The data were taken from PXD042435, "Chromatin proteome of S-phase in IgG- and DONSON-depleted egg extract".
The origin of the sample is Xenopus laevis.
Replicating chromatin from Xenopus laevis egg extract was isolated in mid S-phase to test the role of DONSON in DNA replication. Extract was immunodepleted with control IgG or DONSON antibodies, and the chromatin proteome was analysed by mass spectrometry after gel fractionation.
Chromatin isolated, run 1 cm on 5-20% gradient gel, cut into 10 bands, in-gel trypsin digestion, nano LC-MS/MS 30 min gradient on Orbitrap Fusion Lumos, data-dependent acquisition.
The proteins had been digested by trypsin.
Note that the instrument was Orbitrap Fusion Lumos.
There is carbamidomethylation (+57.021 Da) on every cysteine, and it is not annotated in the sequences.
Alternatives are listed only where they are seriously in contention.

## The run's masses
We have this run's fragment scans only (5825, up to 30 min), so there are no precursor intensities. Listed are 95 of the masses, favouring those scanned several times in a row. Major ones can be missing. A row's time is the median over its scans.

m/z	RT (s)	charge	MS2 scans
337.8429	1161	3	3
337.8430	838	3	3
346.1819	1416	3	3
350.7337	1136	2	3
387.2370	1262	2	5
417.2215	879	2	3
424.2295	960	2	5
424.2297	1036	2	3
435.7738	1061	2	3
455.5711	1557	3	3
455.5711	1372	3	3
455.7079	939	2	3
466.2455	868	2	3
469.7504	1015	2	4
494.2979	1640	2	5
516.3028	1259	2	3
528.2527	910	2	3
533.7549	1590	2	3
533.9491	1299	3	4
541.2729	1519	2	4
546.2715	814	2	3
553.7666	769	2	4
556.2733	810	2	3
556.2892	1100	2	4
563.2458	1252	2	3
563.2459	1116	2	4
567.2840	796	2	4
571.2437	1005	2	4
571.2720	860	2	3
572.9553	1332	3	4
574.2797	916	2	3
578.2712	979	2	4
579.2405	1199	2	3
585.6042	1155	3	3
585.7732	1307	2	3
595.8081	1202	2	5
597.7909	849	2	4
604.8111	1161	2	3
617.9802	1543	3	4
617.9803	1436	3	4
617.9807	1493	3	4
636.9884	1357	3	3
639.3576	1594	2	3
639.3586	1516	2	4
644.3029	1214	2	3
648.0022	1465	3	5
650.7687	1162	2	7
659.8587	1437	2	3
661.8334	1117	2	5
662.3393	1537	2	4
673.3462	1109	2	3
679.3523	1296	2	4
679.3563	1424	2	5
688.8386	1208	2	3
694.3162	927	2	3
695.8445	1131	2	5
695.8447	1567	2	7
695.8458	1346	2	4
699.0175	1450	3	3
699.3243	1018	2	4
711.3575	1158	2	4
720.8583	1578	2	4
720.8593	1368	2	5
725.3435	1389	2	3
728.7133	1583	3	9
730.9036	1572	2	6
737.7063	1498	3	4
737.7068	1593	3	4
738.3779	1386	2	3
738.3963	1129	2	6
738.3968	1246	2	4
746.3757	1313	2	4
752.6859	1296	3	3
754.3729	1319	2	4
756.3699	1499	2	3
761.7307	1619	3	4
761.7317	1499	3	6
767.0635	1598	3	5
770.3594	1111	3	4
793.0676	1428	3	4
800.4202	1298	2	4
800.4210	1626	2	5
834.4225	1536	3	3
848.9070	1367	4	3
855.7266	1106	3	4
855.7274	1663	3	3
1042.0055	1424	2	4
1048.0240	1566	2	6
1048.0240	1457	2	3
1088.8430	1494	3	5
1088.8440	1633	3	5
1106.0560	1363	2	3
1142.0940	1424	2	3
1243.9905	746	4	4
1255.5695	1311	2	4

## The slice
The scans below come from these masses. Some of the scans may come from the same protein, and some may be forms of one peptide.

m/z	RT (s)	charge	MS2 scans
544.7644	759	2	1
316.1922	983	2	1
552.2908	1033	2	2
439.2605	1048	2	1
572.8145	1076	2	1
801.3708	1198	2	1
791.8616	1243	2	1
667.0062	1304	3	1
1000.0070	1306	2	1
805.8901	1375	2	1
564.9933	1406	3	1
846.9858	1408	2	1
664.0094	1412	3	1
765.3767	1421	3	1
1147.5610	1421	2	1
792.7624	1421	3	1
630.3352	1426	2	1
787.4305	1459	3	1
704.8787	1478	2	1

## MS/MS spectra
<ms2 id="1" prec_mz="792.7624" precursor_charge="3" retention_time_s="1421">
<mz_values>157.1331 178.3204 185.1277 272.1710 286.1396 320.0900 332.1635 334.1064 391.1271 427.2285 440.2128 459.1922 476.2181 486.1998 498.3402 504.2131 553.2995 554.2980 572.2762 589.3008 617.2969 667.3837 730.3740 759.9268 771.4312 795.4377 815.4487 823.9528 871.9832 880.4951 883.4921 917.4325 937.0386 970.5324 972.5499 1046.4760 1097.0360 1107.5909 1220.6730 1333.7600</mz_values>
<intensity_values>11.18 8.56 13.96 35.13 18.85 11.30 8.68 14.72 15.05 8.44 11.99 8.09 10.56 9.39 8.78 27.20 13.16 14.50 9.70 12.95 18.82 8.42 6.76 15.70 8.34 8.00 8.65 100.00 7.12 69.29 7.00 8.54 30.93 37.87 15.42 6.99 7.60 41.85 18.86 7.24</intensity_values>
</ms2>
Peptide: LGDM[+15.9949]ALIGAGQLLHSQQELIPR
P(correct): 0.99
From: Nuclear pore complex protein Nup160 (XELAEV_18021930mg, A0A974HN51)
What each peak is: 157.1331: internal-AL-CO; 185.1277: internal-AL; 272.1710: y2; 286.1396: b3; 320.0900: internal-GDM[+15.9949]; 332.1635: internal-M[+15.9949]AL; 334.1064: internal-DM[+15.9949]A; 391.1271: internal-GDM[+15.9949]A; 440.2128: b5-CH4SO; 476.2181: a5; 486.1998: b5-H2O; 498.3402: y4; 504.2131: b5; 553.2995: b6-CH4SO; 554.2980: y9^2; 589.3008: a6; 617.2969: b6; 667.3837: y11^2; 730.3740: b7; 759.9268: y13^2; 771.4312: prec-CH4SO^3; 795.4377: y14^2; 823.9528: y15^2; 871.9832: y16-NH3^2; 880.4951: y16^2; 883.4921: y7; 937.0386: y17^2; 970.5324: y8; 972.5499: y18^2; 1107.5909: y9; 1220.6730: y10; 1333.7600: y11

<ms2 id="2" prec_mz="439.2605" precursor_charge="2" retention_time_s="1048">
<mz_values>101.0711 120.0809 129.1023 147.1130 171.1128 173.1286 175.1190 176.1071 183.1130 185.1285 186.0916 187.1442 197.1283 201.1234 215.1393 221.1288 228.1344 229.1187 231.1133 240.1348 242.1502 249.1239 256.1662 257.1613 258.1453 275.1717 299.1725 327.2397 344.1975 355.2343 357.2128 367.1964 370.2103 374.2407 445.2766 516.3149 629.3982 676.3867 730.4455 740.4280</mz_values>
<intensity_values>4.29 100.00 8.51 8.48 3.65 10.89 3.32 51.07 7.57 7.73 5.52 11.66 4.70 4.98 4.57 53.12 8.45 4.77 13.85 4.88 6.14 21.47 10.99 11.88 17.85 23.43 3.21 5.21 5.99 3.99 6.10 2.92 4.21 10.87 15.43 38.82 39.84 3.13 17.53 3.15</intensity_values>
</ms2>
Peptide: FTIAAVQK
P(correct): 0.99
From: Nuclear pore complex protein Nup160 (XELAEV_18021930mg, A0A974HN51)
What each peak is: 101.0711: imm Q; 120.0809: imm F; 129.1023: y1-H2O; 147.1130: y1; 171.1128: internal-AV; 185.1285: internal-IA; 187.1442: internal-TI-CO; 197.1283: internal-TI-H2O; 215.1393: internal-TI; 221.1288: a2; 228.1344: internal-VQ; 231.1133: b2-H2O; 242.1502: internal-AAV; 249.1239: b2; 256.1662: internal-IAA; 257.1613: y2-H2O; 258.1453: y2-NH3; 275.1717: y2; 299.1725: internal-AVQ; 344.1975: b3-H2O; 355.2343: internal-IAAV; 357.2128: y3-NH3; 370.2103: internal-AAVQ; 374.2407: y3; 445.2766: y4; 516.3149: y5; 629.3982: y6; 730.4455: y7

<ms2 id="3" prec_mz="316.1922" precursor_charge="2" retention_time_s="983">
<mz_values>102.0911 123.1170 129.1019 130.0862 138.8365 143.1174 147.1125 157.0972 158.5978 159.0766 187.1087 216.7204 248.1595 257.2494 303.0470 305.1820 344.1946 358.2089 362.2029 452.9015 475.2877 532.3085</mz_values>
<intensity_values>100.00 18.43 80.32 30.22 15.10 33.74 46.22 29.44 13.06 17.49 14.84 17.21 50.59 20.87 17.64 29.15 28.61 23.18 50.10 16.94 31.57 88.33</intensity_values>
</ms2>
Peptide: VGLGGTK
P(correct): 0.99
What each peak is: 129.1019: a2; 130.0862: y1-NH3; 147.1125: y1; 157.0972: b2; 159.0766: internal-GT; 248.1595: y2; 305.1820: y3; 344.1946: y4-H2O; 362.2029: y4; 475.2877: y5; 532.3085: y6

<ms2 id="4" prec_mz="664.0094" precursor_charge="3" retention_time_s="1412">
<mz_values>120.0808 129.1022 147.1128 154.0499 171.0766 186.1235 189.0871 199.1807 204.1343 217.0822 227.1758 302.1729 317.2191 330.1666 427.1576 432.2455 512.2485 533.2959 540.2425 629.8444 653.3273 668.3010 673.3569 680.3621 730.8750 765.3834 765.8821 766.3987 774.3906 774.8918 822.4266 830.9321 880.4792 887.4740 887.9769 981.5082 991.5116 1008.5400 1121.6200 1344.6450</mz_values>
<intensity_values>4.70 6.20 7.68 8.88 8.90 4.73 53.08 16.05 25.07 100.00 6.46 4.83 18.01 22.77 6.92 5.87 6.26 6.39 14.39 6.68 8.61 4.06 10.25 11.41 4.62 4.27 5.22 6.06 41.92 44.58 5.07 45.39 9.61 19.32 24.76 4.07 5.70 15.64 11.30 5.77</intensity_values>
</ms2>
Peptide: SEIISDSHIQSIFTDIGK
P(correct): 0.99
From: Nuclear pore complex protein Nup160 (XELAEV_18021930mg, A0A974HN51)
What each peak is: 120.0808: imm F; 129.1022: y1-H2O; 147.1128: y1; 186.1235: y2-H2O; 189.0871: a2; 199.1807: internal-II-CO; 204.1343: y2; 217.0822: b2; 227.1758: internal-II; 302.1729: a3; 317.2191: y3; 330.1666: b3; 427.1576: internal-SDSH; 432.2455: y4; 533.2959: y5; 629.8444: y11^2; 673.3569: y12^2; 680.3621: y6; 730.8750: y13^2; 765.3834: y14-H2O^2; 765.8821: y14-NH3^2; 774.3906: y14^2; 774.8918: y14^2 M+1; 822.4266: y15-NH3^2; 830.9321: y15^2; 880.4792: y8; 887.4740: y16^2; 887.9769: y16^2 M+1; 991.5116: y9-NH3; 1008.5400: y9; 1121.6200: y10

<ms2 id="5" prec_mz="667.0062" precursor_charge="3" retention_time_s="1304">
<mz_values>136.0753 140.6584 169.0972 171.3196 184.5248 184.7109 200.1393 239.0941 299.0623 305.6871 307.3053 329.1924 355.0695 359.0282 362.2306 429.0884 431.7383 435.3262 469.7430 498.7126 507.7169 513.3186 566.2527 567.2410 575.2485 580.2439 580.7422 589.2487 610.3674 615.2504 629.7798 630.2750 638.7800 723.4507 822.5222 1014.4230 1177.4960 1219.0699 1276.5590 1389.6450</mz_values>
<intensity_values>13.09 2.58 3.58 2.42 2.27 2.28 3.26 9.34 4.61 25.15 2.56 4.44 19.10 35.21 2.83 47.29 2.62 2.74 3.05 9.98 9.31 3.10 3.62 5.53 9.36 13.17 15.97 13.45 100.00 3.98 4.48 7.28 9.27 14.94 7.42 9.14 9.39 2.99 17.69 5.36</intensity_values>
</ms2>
Peptide: TNFHDPSNTYVIPAIPGR
P(correct): 0.90
From: Nuclear pore complex protein Nup160 (XELAEV_18021930mg, A0A974HN51)
What each peak is: 136.0753: imm Y; 169.0972: internal-PA; 305.6871: y6^2; 329.1924: y3; 362.2306: y7^2; 498.7126: b9-H2O^2; 507.7169: b9^2; 513.3186: y5; 580.2439: b10-H2O^2; 580.7422: b10-NH3^2; 589.2487: b10^2; 610.3674: y6; 615.2504: b5; 629.7798: b11-H2O^2; 630.2750: b11-NH3^2; 638.7800: b11^2; 723.4507: y7; 822.5222: y8; 1014.4230: b9; 1177.4960: b10; 1276.5590: b11; 1389.6450: b12

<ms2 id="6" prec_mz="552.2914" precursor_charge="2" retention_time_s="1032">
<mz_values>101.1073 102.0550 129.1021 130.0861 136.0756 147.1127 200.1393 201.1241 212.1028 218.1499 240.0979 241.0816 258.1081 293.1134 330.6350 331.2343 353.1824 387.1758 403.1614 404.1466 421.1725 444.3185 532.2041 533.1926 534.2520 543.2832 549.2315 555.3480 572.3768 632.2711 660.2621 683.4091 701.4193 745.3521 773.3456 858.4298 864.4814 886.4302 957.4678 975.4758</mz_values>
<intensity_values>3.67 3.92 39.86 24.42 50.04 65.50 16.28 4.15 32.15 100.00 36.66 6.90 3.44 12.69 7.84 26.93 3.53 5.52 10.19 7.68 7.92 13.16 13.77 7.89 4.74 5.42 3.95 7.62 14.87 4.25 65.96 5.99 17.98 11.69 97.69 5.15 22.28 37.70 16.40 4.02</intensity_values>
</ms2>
Peptide: not identified

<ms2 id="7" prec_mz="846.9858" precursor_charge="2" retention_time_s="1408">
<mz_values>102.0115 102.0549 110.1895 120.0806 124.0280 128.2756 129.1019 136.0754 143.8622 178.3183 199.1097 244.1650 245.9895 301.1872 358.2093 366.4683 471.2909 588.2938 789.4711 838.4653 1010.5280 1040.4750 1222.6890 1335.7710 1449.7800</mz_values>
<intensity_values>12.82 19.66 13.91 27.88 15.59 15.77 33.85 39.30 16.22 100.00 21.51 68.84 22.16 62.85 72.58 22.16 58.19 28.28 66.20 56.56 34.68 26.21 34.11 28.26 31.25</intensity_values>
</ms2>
Peptide: DLSLRPDVNLVIGGPK
P(correct): 0.90
From: Nuclear pore complex protein Nup160 (XELAEV_18021930mg, A0A974HN51)
What each peak is: 129.1019: y1-H2O; 244.1650: y2; 301.1872: y3; 358.2093: y4; 471.2909: y5; 789.4711: y15^2; 838.4653: prec-NH3^2; 1010.5280: b9; 1222.6890: b11; 1335.7710: b12

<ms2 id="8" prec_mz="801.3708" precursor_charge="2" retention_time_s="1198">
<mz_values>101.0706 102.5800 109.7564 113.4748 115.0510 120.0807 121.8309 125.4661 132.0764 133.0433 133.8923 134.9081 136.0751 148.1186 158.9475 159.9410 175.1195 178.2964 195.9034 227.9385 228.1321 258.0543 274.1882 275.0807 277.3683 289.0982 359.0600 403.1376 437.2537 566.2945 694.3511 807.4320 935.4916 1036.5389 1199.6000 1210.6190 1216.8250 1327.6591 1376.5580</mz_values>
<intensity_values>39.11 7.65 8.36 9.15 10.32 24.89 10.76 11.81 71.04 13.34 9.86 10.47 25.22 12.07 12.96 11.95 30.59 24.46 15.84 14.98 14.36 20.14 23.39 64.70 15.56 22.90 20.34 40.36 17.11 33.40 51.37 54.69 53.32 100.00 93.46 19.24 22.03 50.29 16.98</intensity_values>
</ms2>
Peptide: NCQYTQLQEYVR
P(correct): 0.99
From: Nuclear pore complex protein Nup160 (XELAEV_18021930mg, A0A974HN51)
What each peak is: 101.0706: imm Q; 133.0433: imm C(cam); 136.0751: imm Y; 175.1195: y1; 258.0543: b2-NH3; 274.1882: y2; 275.0807: b2; 289.0982: internal-CQ; 403.1376: b3; 437.2537: y3; 566.2945: y4; 694.3511: y5; 807.4320: y6; 935.4916: y7; 1036.5389: y8; 1199.6000: y9; 1327.6591: y10

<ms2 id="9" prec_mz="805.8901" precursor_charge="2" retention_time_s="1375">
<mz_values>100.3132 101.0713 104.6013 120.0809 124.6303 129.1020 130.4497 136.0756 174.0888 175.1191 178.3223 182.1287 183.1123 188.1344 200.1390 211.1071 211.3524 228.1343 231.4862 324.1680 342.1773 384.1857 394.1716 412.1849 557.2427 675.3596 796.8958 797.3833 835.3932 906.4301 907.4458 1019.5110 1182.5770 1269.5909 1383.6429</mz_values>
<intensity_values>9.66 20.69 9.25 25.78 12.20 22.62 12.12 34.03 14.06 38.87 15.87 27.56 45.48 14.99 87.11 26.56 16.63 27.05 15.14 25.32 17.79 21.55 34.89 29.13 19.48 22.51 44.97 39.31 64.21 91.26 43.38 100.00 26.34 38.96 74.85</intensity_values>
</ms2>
Peptide: QVNSYLACLNCLR
P(correct): 0.99
From: Nuclear pore complex protein Nup160 (XELAEV_18021930mg, A0A974HN51)
What each peak is: 101.0713: a1; 136.0756: imm Y; 175.1191: y1; 200.1390: a2; 211.1071: b2-NH3; 228.1343: b2; 324.1680: b3-H2O; 342.1773: b3; 412.1849: b4-NH3; 675.3596: y5; 796.8958: prec-H2O^2; 797.3833: prec-NH3^2; 835.3932: y6; 906.4301: y7; 1019.5110: y8; 1182.5770: y9; 1383.6429: y11

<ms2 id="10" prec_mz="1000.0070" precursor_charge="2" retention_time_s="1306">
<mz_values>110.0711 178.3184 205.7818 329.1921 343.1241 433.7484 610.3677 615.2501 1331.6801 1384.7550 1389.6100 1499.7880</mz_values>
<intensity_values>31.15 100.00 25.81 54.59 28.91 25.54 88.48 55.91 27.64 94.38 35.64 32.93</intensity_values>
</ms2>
The same neutral mass as scan 5, at another charge and at about the same time. The peaks in common include scan 5's b5, y3 and y6.
Peptide: TNFHDPSNTYVIPAIPGR
P(correct): 0.60
From: Nuclear pore complex protein Nup160 (XELAEV_18021930mg, A0A974HN51), if the peptide is right
What each peak is: 110.0711: imm H; 329.1921: y3; 610.3677: y6; 615.2501: b5; 1384.7550: y13; 1499.7880: y14

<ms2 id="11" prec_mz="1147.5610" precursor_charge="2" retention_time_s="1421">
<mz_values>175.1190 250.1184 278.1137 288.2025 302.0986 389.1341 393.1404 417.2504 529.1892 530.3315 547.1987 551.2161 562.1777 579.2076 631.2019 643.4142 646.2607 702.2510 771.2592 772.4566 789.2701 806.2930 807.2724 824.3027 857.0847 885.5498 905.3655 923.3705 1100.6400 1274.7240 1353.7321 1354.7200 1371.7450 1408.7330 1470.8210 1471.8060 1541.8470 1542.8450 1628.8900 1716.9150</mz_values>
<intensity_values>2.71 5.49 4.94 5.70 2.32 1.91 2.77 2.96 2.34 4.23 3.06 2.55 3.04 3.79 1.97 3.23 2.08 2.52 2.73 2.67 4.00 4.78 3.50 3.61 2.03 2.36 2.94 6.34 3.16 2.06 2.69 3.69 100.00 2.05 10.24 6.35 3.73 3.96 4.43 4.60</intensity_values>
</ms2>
Peptide: NYDGESSAVPSSSQIEILELR
P(correct): 0.99
From: Nuclear pore complex protein Nup160 (XELAEV_18021930mg, A0A974HN51)
What each peak is: 175.1190: y1; 250.1184: a2; 278.1137: b2; 288.2025: y2; 302.0986: internal-DGE; 393.1404: b3; 417.2504: y3; 530.3315: y4; 562.1777: b5-NH3; 579.2076: b5; 643.4142: y5; 772.4566: y6; 806.2930: b8-H2O; 807.2724: b8-NH3; 824.3027: b8; 885.5498: y7; 905.3655: b9-H2O; 923.3705: b9; 1100.6400: y9; 1353.7321: y12-H2O; 1354.7200: y12-NH3; 1371.7450: y12; 1470.8210: y13; 1541.8470: y14; 1542.8450: y14 M+1; 1628.8900: y15

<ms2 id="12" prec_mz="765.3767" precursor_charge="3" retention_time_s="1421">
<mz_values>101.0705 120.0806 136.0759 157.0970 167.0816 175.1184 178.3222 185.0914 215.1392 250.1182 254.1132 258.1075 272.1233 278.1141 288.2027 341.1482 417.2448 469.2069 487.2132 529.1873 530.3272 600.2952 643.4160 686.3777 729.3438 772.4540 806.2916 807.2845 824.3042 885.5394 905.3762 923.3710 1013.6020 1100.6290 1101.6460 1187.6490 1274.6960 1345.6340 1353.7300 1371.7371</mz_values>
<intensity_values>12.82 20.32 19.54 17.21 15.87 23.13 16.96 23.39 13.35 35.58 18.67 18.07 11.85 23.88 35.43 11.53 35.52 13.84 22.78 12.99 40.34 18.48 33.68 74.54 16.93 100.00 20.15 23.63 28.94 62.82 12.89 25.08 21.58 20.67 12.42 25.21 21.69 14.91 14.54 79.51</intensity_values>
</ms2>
Same neutral mass as scan 11, in a different charge state and at about the same time. Shared peaks include scan 11's y2, y3, y4, y5, y6, y7, y9 and y12.
Peptide: NYDGESSAVPSSSQIEILELR
P(correct): 0.99
From: Nuclear pore complex protein Nup160 (XELAEV_18021930mg, A0A974HN51)
What each peak is: 101.0705: imm Q; 136.0759: imm Y; 157.0970: internal-PS-CO; 167.0816: internal-PS-H2O; 175.1184: y1; 185.0914: internal-PS; 250.1182: a2; 254.1132: internal-PSS-H2O; 272.1233: internal-PSS; 278.1141: b2; 288.2027: y2; 417.2448: y3; 487.2132: internal-PSSSQ; 530.3272: y4; 600.2952: internal-PSSSQI; 643.4160: y5; 686.3777: y12^2; 772.4540: y6; 806.2916: b8-H2O; 807.2845: b8-NH3; 824.3042: b8; 885.5394: y7; 923.3710: b9; 1013.6020: y8; 1100.6290: y9; 1187.6490: y10; 1274.6960: y11; 1353.7300: y12-H2O; 1371.7371: y12

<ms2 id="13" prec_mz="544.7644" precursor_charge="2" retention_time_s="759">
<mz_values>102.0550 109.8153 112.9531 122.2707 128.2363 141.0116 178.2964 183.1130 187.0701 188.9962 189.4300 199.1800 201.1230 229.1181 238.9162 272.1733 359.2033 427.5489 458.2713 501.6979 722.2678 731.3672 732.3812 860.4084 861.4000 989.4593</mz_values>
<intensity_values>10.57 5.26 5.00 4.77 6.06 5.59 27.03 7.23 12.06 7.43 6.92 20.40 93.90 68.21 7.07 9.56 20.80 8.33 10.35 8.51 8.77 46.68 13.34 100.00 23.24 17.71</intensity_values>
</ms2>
Peptide: VEEGESVSPR
P(correct): 0.99
From: Nuclear pore complex protein Nup160 (XELAEV_18021930mg, A0A974HN51)
What each peak is: 102.0550: imm E; 187.0701: internal-EG; 201.1230: a2; 229.1181: b2; 272.1733: y2; 359.2033: y3; 458.2713: y4; 731.3672: y7; 860.4084: y8; 989.4593: y9

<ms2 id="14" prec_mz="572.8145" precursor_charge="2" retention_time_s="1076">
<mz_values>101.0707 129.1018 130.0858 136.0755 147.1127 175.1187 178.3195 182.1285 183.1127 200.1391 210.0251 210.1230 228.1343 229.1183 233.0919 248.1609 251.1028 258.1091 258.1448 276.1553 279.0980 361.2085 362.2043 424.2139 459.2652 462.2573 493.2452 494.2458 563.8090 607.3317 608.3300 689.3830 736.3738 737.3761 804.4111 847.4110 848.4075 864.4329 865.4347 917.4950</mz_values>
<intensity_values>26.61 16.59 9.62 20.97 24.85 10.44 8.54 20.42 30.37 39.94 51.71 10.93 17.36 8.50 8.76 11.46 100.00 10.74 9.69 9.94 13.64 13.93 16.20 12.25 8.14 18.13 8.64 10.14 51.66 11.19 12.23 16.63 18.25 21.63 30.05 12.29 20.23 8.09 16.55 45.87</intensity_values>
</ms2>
Peptide: QVDLNSVLEK
P(correct): 0.85
From: Ribonuclease T2-like isoform X1 (LOC108705607, A0A8J1KT27)
What each peak is: 101.0707: a1; 129.1018: y1-H2O; 130.0858: y1-NH3; 147.1127: y1; 200.1391: a2; 210.1230: b2-H2O; 228.1343: b2; 258.1448: y2-H2O; 276.1553: y2; 563.8090: prec-H2O^2; 689.3830: y6; 917.4950: y8

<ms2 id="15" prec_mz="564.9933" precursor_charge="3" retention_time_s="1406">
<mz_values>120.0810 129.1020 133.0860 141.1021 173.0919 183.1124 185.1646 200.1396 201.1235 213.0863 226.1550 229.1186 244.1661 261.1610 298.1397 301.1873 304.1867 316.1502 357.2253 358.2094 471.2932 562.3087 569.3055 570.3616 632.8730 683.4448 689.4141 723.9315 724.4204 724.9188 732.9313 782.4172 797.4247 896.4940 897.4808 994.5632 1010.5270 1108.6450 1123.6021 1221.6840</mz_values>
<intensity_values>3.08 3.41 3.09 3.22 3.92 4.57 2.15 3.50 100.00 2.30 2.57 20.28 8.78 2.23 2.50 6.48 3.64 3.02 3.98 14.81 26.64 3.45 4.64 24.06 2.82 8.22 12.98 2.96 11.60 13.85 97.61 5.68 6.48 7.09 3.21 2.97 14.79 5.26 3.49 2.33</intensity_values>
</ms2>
Same neutral mass as scan 7, at another charge and at about the same time. Recurring here: that scan's b9, y2, y3, y4 and y5.
Peptide: DLSLRPDVNLVIGGPK
P(correct): 0.99
From: Nuclear pore complex protein Nup160 (XELAEV_18021930mg, A0A974HN51)
What each peak is: 129.1020: y1-H2O; 201.1235: a2; 213.0863: internal-PD; 226.1550: y2-H2O; 229.1186: b2; 244.1661: y2; 298.1397: b3-H2O; 301.1873: y3; 316.1502: b3; 357.2253: internal-SLR; 358.2094: y4; 471.2932: y5; 562.3087: b10^2; 570.3616: y6; 632.8730: y12^2; 683.4448: y7; 689.4141: y13^2; 723.9315: y14-H2O^2; 724.4204: y14-NH3^2; 724.9188: y14-NH3^2 M+1; 732.9313: y14^2; 994.5632: y10-NH3; 1010.5270: b9; 1108.6450: y11; 1123.6021: b10

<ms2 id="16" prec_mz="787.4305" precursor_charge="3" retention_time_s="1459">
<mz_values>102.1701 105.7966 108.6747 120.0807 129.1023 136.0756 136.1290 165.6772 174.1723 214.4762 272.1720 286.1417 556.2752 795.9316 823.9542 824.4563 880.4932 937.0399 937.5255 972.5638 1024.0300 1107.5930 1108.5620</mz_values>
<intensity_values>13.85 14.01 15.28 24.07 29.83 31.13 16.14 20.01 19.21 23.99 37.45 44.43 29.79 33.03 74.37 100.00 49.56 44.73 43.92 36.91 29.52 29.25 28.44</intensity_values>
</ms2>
Compared with scan 1, the neutral mass is about 16.00 Da lighter. Shared peaks include that scan's b3, y2, y9, y15^2, y16^2, y17^2 and y18^2.
Peptide: LGDMALIGAGQLLHSQQELIPR
P(correct): 0.90
From: Nuclear pore complex protein Nup160 (XELAEV_18021930mg, A0A974HN51)
What each peak is: 272.1720: y2; 286.1417: b3; 823.9542: y15^2; 824.4563: y15^2 M+1; 880.4932: y16^2; 937.0399: y17^2; 972.5638: y18^2; 1107.5930: y9

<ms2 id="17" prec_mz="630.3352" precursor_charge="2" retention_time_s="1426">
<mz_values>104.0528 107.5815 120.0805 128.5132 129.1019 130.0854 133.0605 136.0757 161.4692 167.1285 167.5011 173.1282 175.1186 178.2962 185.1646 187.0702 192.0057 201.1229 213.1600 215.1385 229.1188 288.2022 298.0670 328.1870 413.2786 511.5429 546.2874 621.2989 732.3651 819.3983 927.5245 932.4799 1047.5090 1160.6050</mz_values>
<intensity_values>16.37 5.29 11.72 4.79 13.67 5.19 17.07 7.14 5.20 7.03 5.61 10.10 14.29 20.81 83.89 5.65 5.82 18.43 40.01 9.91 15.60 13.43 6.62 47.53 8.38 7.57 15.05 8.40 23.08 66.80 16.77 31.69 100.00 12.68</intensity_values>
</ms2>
Peptide: VLDLSWEELR
P(correct): 0.99
From: Nuclear pore complex protein Nup160 (XELAEV_18021930mg, A0A974HN51)
What each peak is: 173.1282: internal-LS-CO; 175.1186: y1; 185.1646: a2; 201.1229: internal-LS; 213.1600: b2; 229.1188: internal-LD; 288.2022: y2; 328.1870: b3; 546.2874: y4; 732.3651: y5; 819.3983: y6; 932.4799: y7; 1047.5090: y8; 1160.6050: y9

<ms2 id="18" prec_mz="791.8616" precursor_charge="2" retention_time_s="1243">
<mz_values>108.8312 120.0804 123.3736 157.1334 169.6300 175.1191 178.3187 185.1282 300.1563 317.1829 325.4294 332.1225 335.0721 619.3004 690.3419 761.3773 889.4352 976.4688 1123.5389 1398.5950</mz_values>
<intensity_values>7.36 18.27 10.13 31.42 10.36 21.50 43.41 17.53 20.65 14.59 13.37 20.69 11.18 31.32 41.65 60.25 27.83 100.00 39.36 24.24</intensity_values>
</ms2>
Peptide: ALDCFSQAASEVER
P(correct): 0.99
From: Nuclear pore complex protein Nup160 (XELAEV_18021930mg, A0A974HN51)
What each peak is: 120.0804: imm F; 157.1334: a2; 175.1191: y1; 185.1282: b2; 300.1563: b3; 619.3004: y5; 690.3419: y6; 761.3773: y7; 889.4352: y8; 976.4688: y9; 1123.5389: y10; 1398.5950: y12

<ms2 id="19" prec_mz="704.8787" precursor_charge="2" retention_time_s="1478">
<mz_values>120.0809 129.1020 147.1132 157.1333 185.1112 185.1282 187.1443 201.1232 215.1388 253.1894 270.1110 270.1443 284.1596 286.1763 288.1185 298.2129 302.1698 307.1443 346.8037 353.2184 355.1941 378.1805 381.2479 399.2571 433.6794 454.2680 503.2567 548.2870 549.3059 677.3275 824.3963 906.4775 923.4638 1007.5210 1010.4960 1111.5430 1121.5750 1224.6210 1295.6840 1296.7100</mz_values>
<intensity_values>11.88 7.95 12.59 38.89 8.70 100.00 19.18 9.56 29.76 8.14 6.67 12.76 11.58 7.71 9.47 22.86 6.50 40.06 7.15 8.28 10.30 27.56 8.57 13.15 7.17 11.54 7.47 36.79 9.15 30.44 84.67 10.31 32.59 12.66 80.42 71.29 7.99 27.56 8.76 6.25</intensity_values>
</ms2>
Peptide: LALTSVFEGLACK
P(correct): 0.99
From: Nuclear pore complex protein Nup160 (XELAEV_18021930mg, A0A974HN51)
What each peak is: 120.0809: imm F; 129.1020: y1-H2O; 147.1132: y1; 157.1333: a2; 185.1282: b2; 187.1443: internal-LT-CO; 215.1388: internal-LT; 284.1596: internal-LTS-H2O; 286.1763: internal-ALT; 298.2129: b3; 302.1698: internal-LTS; 307.1443: y2; 378.1805: y3; 381.2479: b4-H2O; 399.2571: b4; 548.2870: y5; 677.3275: y6; 824.3963: y7; 923.4638: y8; 1010.4960: y9; 1111.5430: y10; 1224.6210: y11

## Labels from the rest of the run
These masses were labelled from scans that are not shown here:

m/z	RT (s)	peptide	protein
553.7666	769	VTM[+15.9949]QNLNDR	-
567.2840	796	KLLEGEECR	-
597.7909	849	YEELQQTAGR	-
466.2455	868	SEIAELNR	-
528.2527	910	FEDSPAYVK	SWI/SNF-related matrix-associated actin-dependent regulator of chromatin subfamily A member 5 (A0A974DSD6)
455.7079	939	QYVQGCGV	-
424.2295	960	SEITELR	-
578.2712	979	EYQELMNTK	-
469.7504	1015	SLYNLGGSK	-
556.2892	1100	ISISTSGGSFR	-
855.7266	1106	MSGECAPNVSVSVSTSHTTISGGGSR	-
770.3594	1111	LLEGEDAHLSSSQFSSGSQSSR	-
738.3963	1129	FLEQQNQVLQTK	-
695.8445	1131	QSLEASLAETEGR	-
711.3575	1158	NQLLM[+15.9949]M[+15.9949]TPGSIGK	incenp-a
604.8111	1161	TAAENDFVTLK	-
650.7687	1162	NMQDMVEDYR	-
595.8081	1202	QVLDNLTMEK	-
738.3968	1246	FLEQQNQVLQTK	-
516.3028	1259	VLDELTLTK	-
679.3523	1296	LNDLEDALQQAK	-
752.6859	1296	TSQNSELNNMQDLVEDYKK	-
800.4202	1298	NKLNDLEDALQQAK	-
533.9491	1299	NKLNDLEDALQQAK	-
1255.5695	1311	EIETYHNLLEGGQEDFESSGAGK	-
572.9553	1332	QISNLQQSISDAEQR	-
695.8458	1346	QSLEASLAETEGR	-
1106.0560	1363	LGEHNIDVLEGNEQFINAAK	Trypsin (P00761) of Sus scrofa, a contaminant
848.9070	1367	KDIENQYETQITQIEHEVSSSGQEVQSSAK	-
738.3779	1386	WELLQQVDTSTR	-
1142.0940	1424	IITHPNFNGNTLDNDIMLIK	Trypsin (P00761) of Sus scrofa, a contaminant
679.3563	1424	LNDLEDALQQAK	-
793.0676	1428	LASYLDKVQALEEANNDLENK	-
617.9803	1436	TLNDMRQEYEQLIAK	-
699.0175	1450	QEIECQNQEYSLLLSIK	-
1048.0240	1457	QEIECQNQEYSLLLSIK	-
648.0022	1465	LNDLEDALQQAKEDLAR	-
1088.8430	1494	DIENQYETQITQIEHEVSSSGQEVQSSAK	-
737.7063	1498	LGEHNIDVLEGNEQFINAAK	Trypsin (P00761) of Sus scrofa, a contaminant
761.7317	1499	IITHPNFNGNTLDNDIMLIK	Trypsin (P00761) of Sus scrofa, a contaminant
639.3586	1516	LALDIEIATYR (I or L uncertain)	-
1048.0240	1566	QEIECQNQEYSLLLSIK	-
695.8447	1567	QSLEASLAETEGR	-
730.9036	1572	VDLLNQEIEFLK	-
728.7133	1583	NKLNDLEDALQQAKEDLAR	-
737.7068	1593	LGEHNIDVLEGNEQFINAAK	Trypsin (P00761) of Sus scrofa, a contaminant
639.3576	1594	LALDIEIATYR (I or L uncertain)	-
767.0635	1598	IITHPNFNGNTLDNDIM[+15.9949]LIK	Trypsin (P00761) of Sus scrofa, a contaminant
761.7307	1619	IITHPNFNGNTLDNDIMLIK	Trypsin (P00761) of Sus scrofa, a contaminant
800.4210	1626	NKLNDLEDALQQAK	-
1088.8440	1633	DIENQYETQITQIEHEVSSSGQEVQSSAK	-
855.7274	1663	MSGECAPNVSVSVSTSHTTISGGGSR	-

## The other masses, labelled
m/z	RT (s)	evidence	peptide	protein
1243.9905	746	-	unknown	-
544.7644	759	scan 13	VEEGESVSPR	Nuclear pore complex protein Nup160 (A0A974HN51)
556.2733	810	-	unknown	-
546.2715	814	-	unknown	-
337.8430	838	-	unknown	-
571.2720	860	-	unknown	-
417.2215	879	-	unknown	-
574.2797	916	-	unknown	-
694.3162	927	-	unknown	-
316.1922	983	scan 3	VGLGGTK	-
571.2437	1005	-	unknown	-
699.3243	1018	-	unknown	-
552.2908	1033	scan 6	unknown	-
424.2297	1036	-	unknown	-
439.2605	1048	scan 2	FTIAAVQK	Nuclear pore complex protein Nup160 (A0A974HN51)
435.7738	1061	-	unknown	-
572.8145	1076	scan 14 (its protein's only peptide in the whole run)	QVDLNSVLEK	Ribonuclease T2-like isoform X1 (A0A8J1KT27) (rests on one peptide)
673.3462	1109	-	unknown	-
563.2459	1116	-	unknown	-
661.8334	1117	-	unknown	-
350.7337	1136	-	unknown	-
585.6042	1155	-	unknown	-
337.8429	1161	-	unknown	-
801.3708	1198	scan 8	NCQYTQLQEYVR	Nuclear pore complex protein Nup160 (A0A974HN51)
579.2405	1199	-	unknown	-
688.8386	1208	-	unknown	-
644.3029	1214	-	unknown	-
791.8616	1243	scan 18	ALDCFSQAASEVER	Nuclear pore complex protein Nup160 (A0A974HN51)
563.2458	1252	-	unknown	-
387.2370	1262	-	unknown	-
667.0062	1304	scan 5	TNFHDPSNTYVIPAIPGR	Nuclear pore complex protein Nup160 (A0A974HN51)
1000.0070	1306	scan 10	TNFHDPSNTYVIPAIPGR (uncertain)	Nuclear pore complex protein Nup160 (A0A974HN51), if the peptide is right
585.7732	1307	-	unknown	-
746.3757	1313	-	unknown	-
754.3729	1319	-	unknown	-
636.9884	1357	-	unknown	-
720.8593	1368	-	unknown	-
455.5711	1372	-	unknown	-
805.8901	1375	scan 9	QVNSYLACLNCLR	Nuclear pore complex protein Nup160 (A0A974HN51)
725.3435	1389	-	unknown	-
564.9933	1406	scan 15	DLSLRPDVNLVIGGPK	Nuclear pore complex protein Nup160 (A0A974HN51)
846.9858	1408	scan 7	DLSLRPDVNLVIGGPK	Nuclear pore complex protein Nup160 (A0A974HN51)
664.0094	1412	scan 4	SEIISDSHIQSIFTDIGK	Nuclear pore complex protein Nup160 (A0A974HN51)
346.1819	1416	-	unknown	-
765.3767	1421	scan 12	NYDGESSAVPSSSQIEILELR	Nuclear pore complex protein Nup160 (A0A974HN51)
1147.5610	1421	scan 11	NYDGESSAVPSSSQIEILELR	Nuclear pore complex protein Nup160 (A0A974HN51)
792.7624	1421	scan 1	LGDM[+15.9949]ALIGAGQLLHSQQELIPR	Nuclear pore complex protein Nup160 (A0A974HN51)
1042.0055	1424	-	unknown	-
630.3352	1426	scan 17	VLDLSWEELR	Nuclear pore complex protein Nup160 (A0A974HN51)
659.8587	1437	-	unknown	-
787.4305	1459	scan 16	LGDMALIGAGQLLHSQQELIPR	Nuclear pore complex protein Nup160 (A0A974HN51)
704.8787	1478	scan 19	LALTSVFEGLACK	Nuclear pore complex protein Nup160 (A0A974HN51)
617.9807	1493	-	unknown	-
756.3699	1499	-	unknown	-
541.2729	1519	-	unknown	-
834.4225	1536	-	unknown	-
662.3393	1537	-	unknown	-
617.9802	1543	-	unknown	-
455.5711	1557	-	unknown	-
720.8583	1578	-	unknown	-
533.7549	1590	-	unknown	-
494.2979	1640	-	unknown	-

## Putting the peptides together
- Scans 1, 2, 4, 5, 7, 8, 9, 11, 12, 13, 15, 16, 17, 18 and 19: 12 peptides of Nuclear pore complex protein Nup160 (XELAEV_18021930mg, A0A974HN51). These scans cover residues 63-78, 175-210, 470-477, 489-498, 742-763, 881-892, 922-935, 945-954, 1116-1128, 1156-1176 and 1232-1244 of its 1435 residues. Scan 10 may belong here too.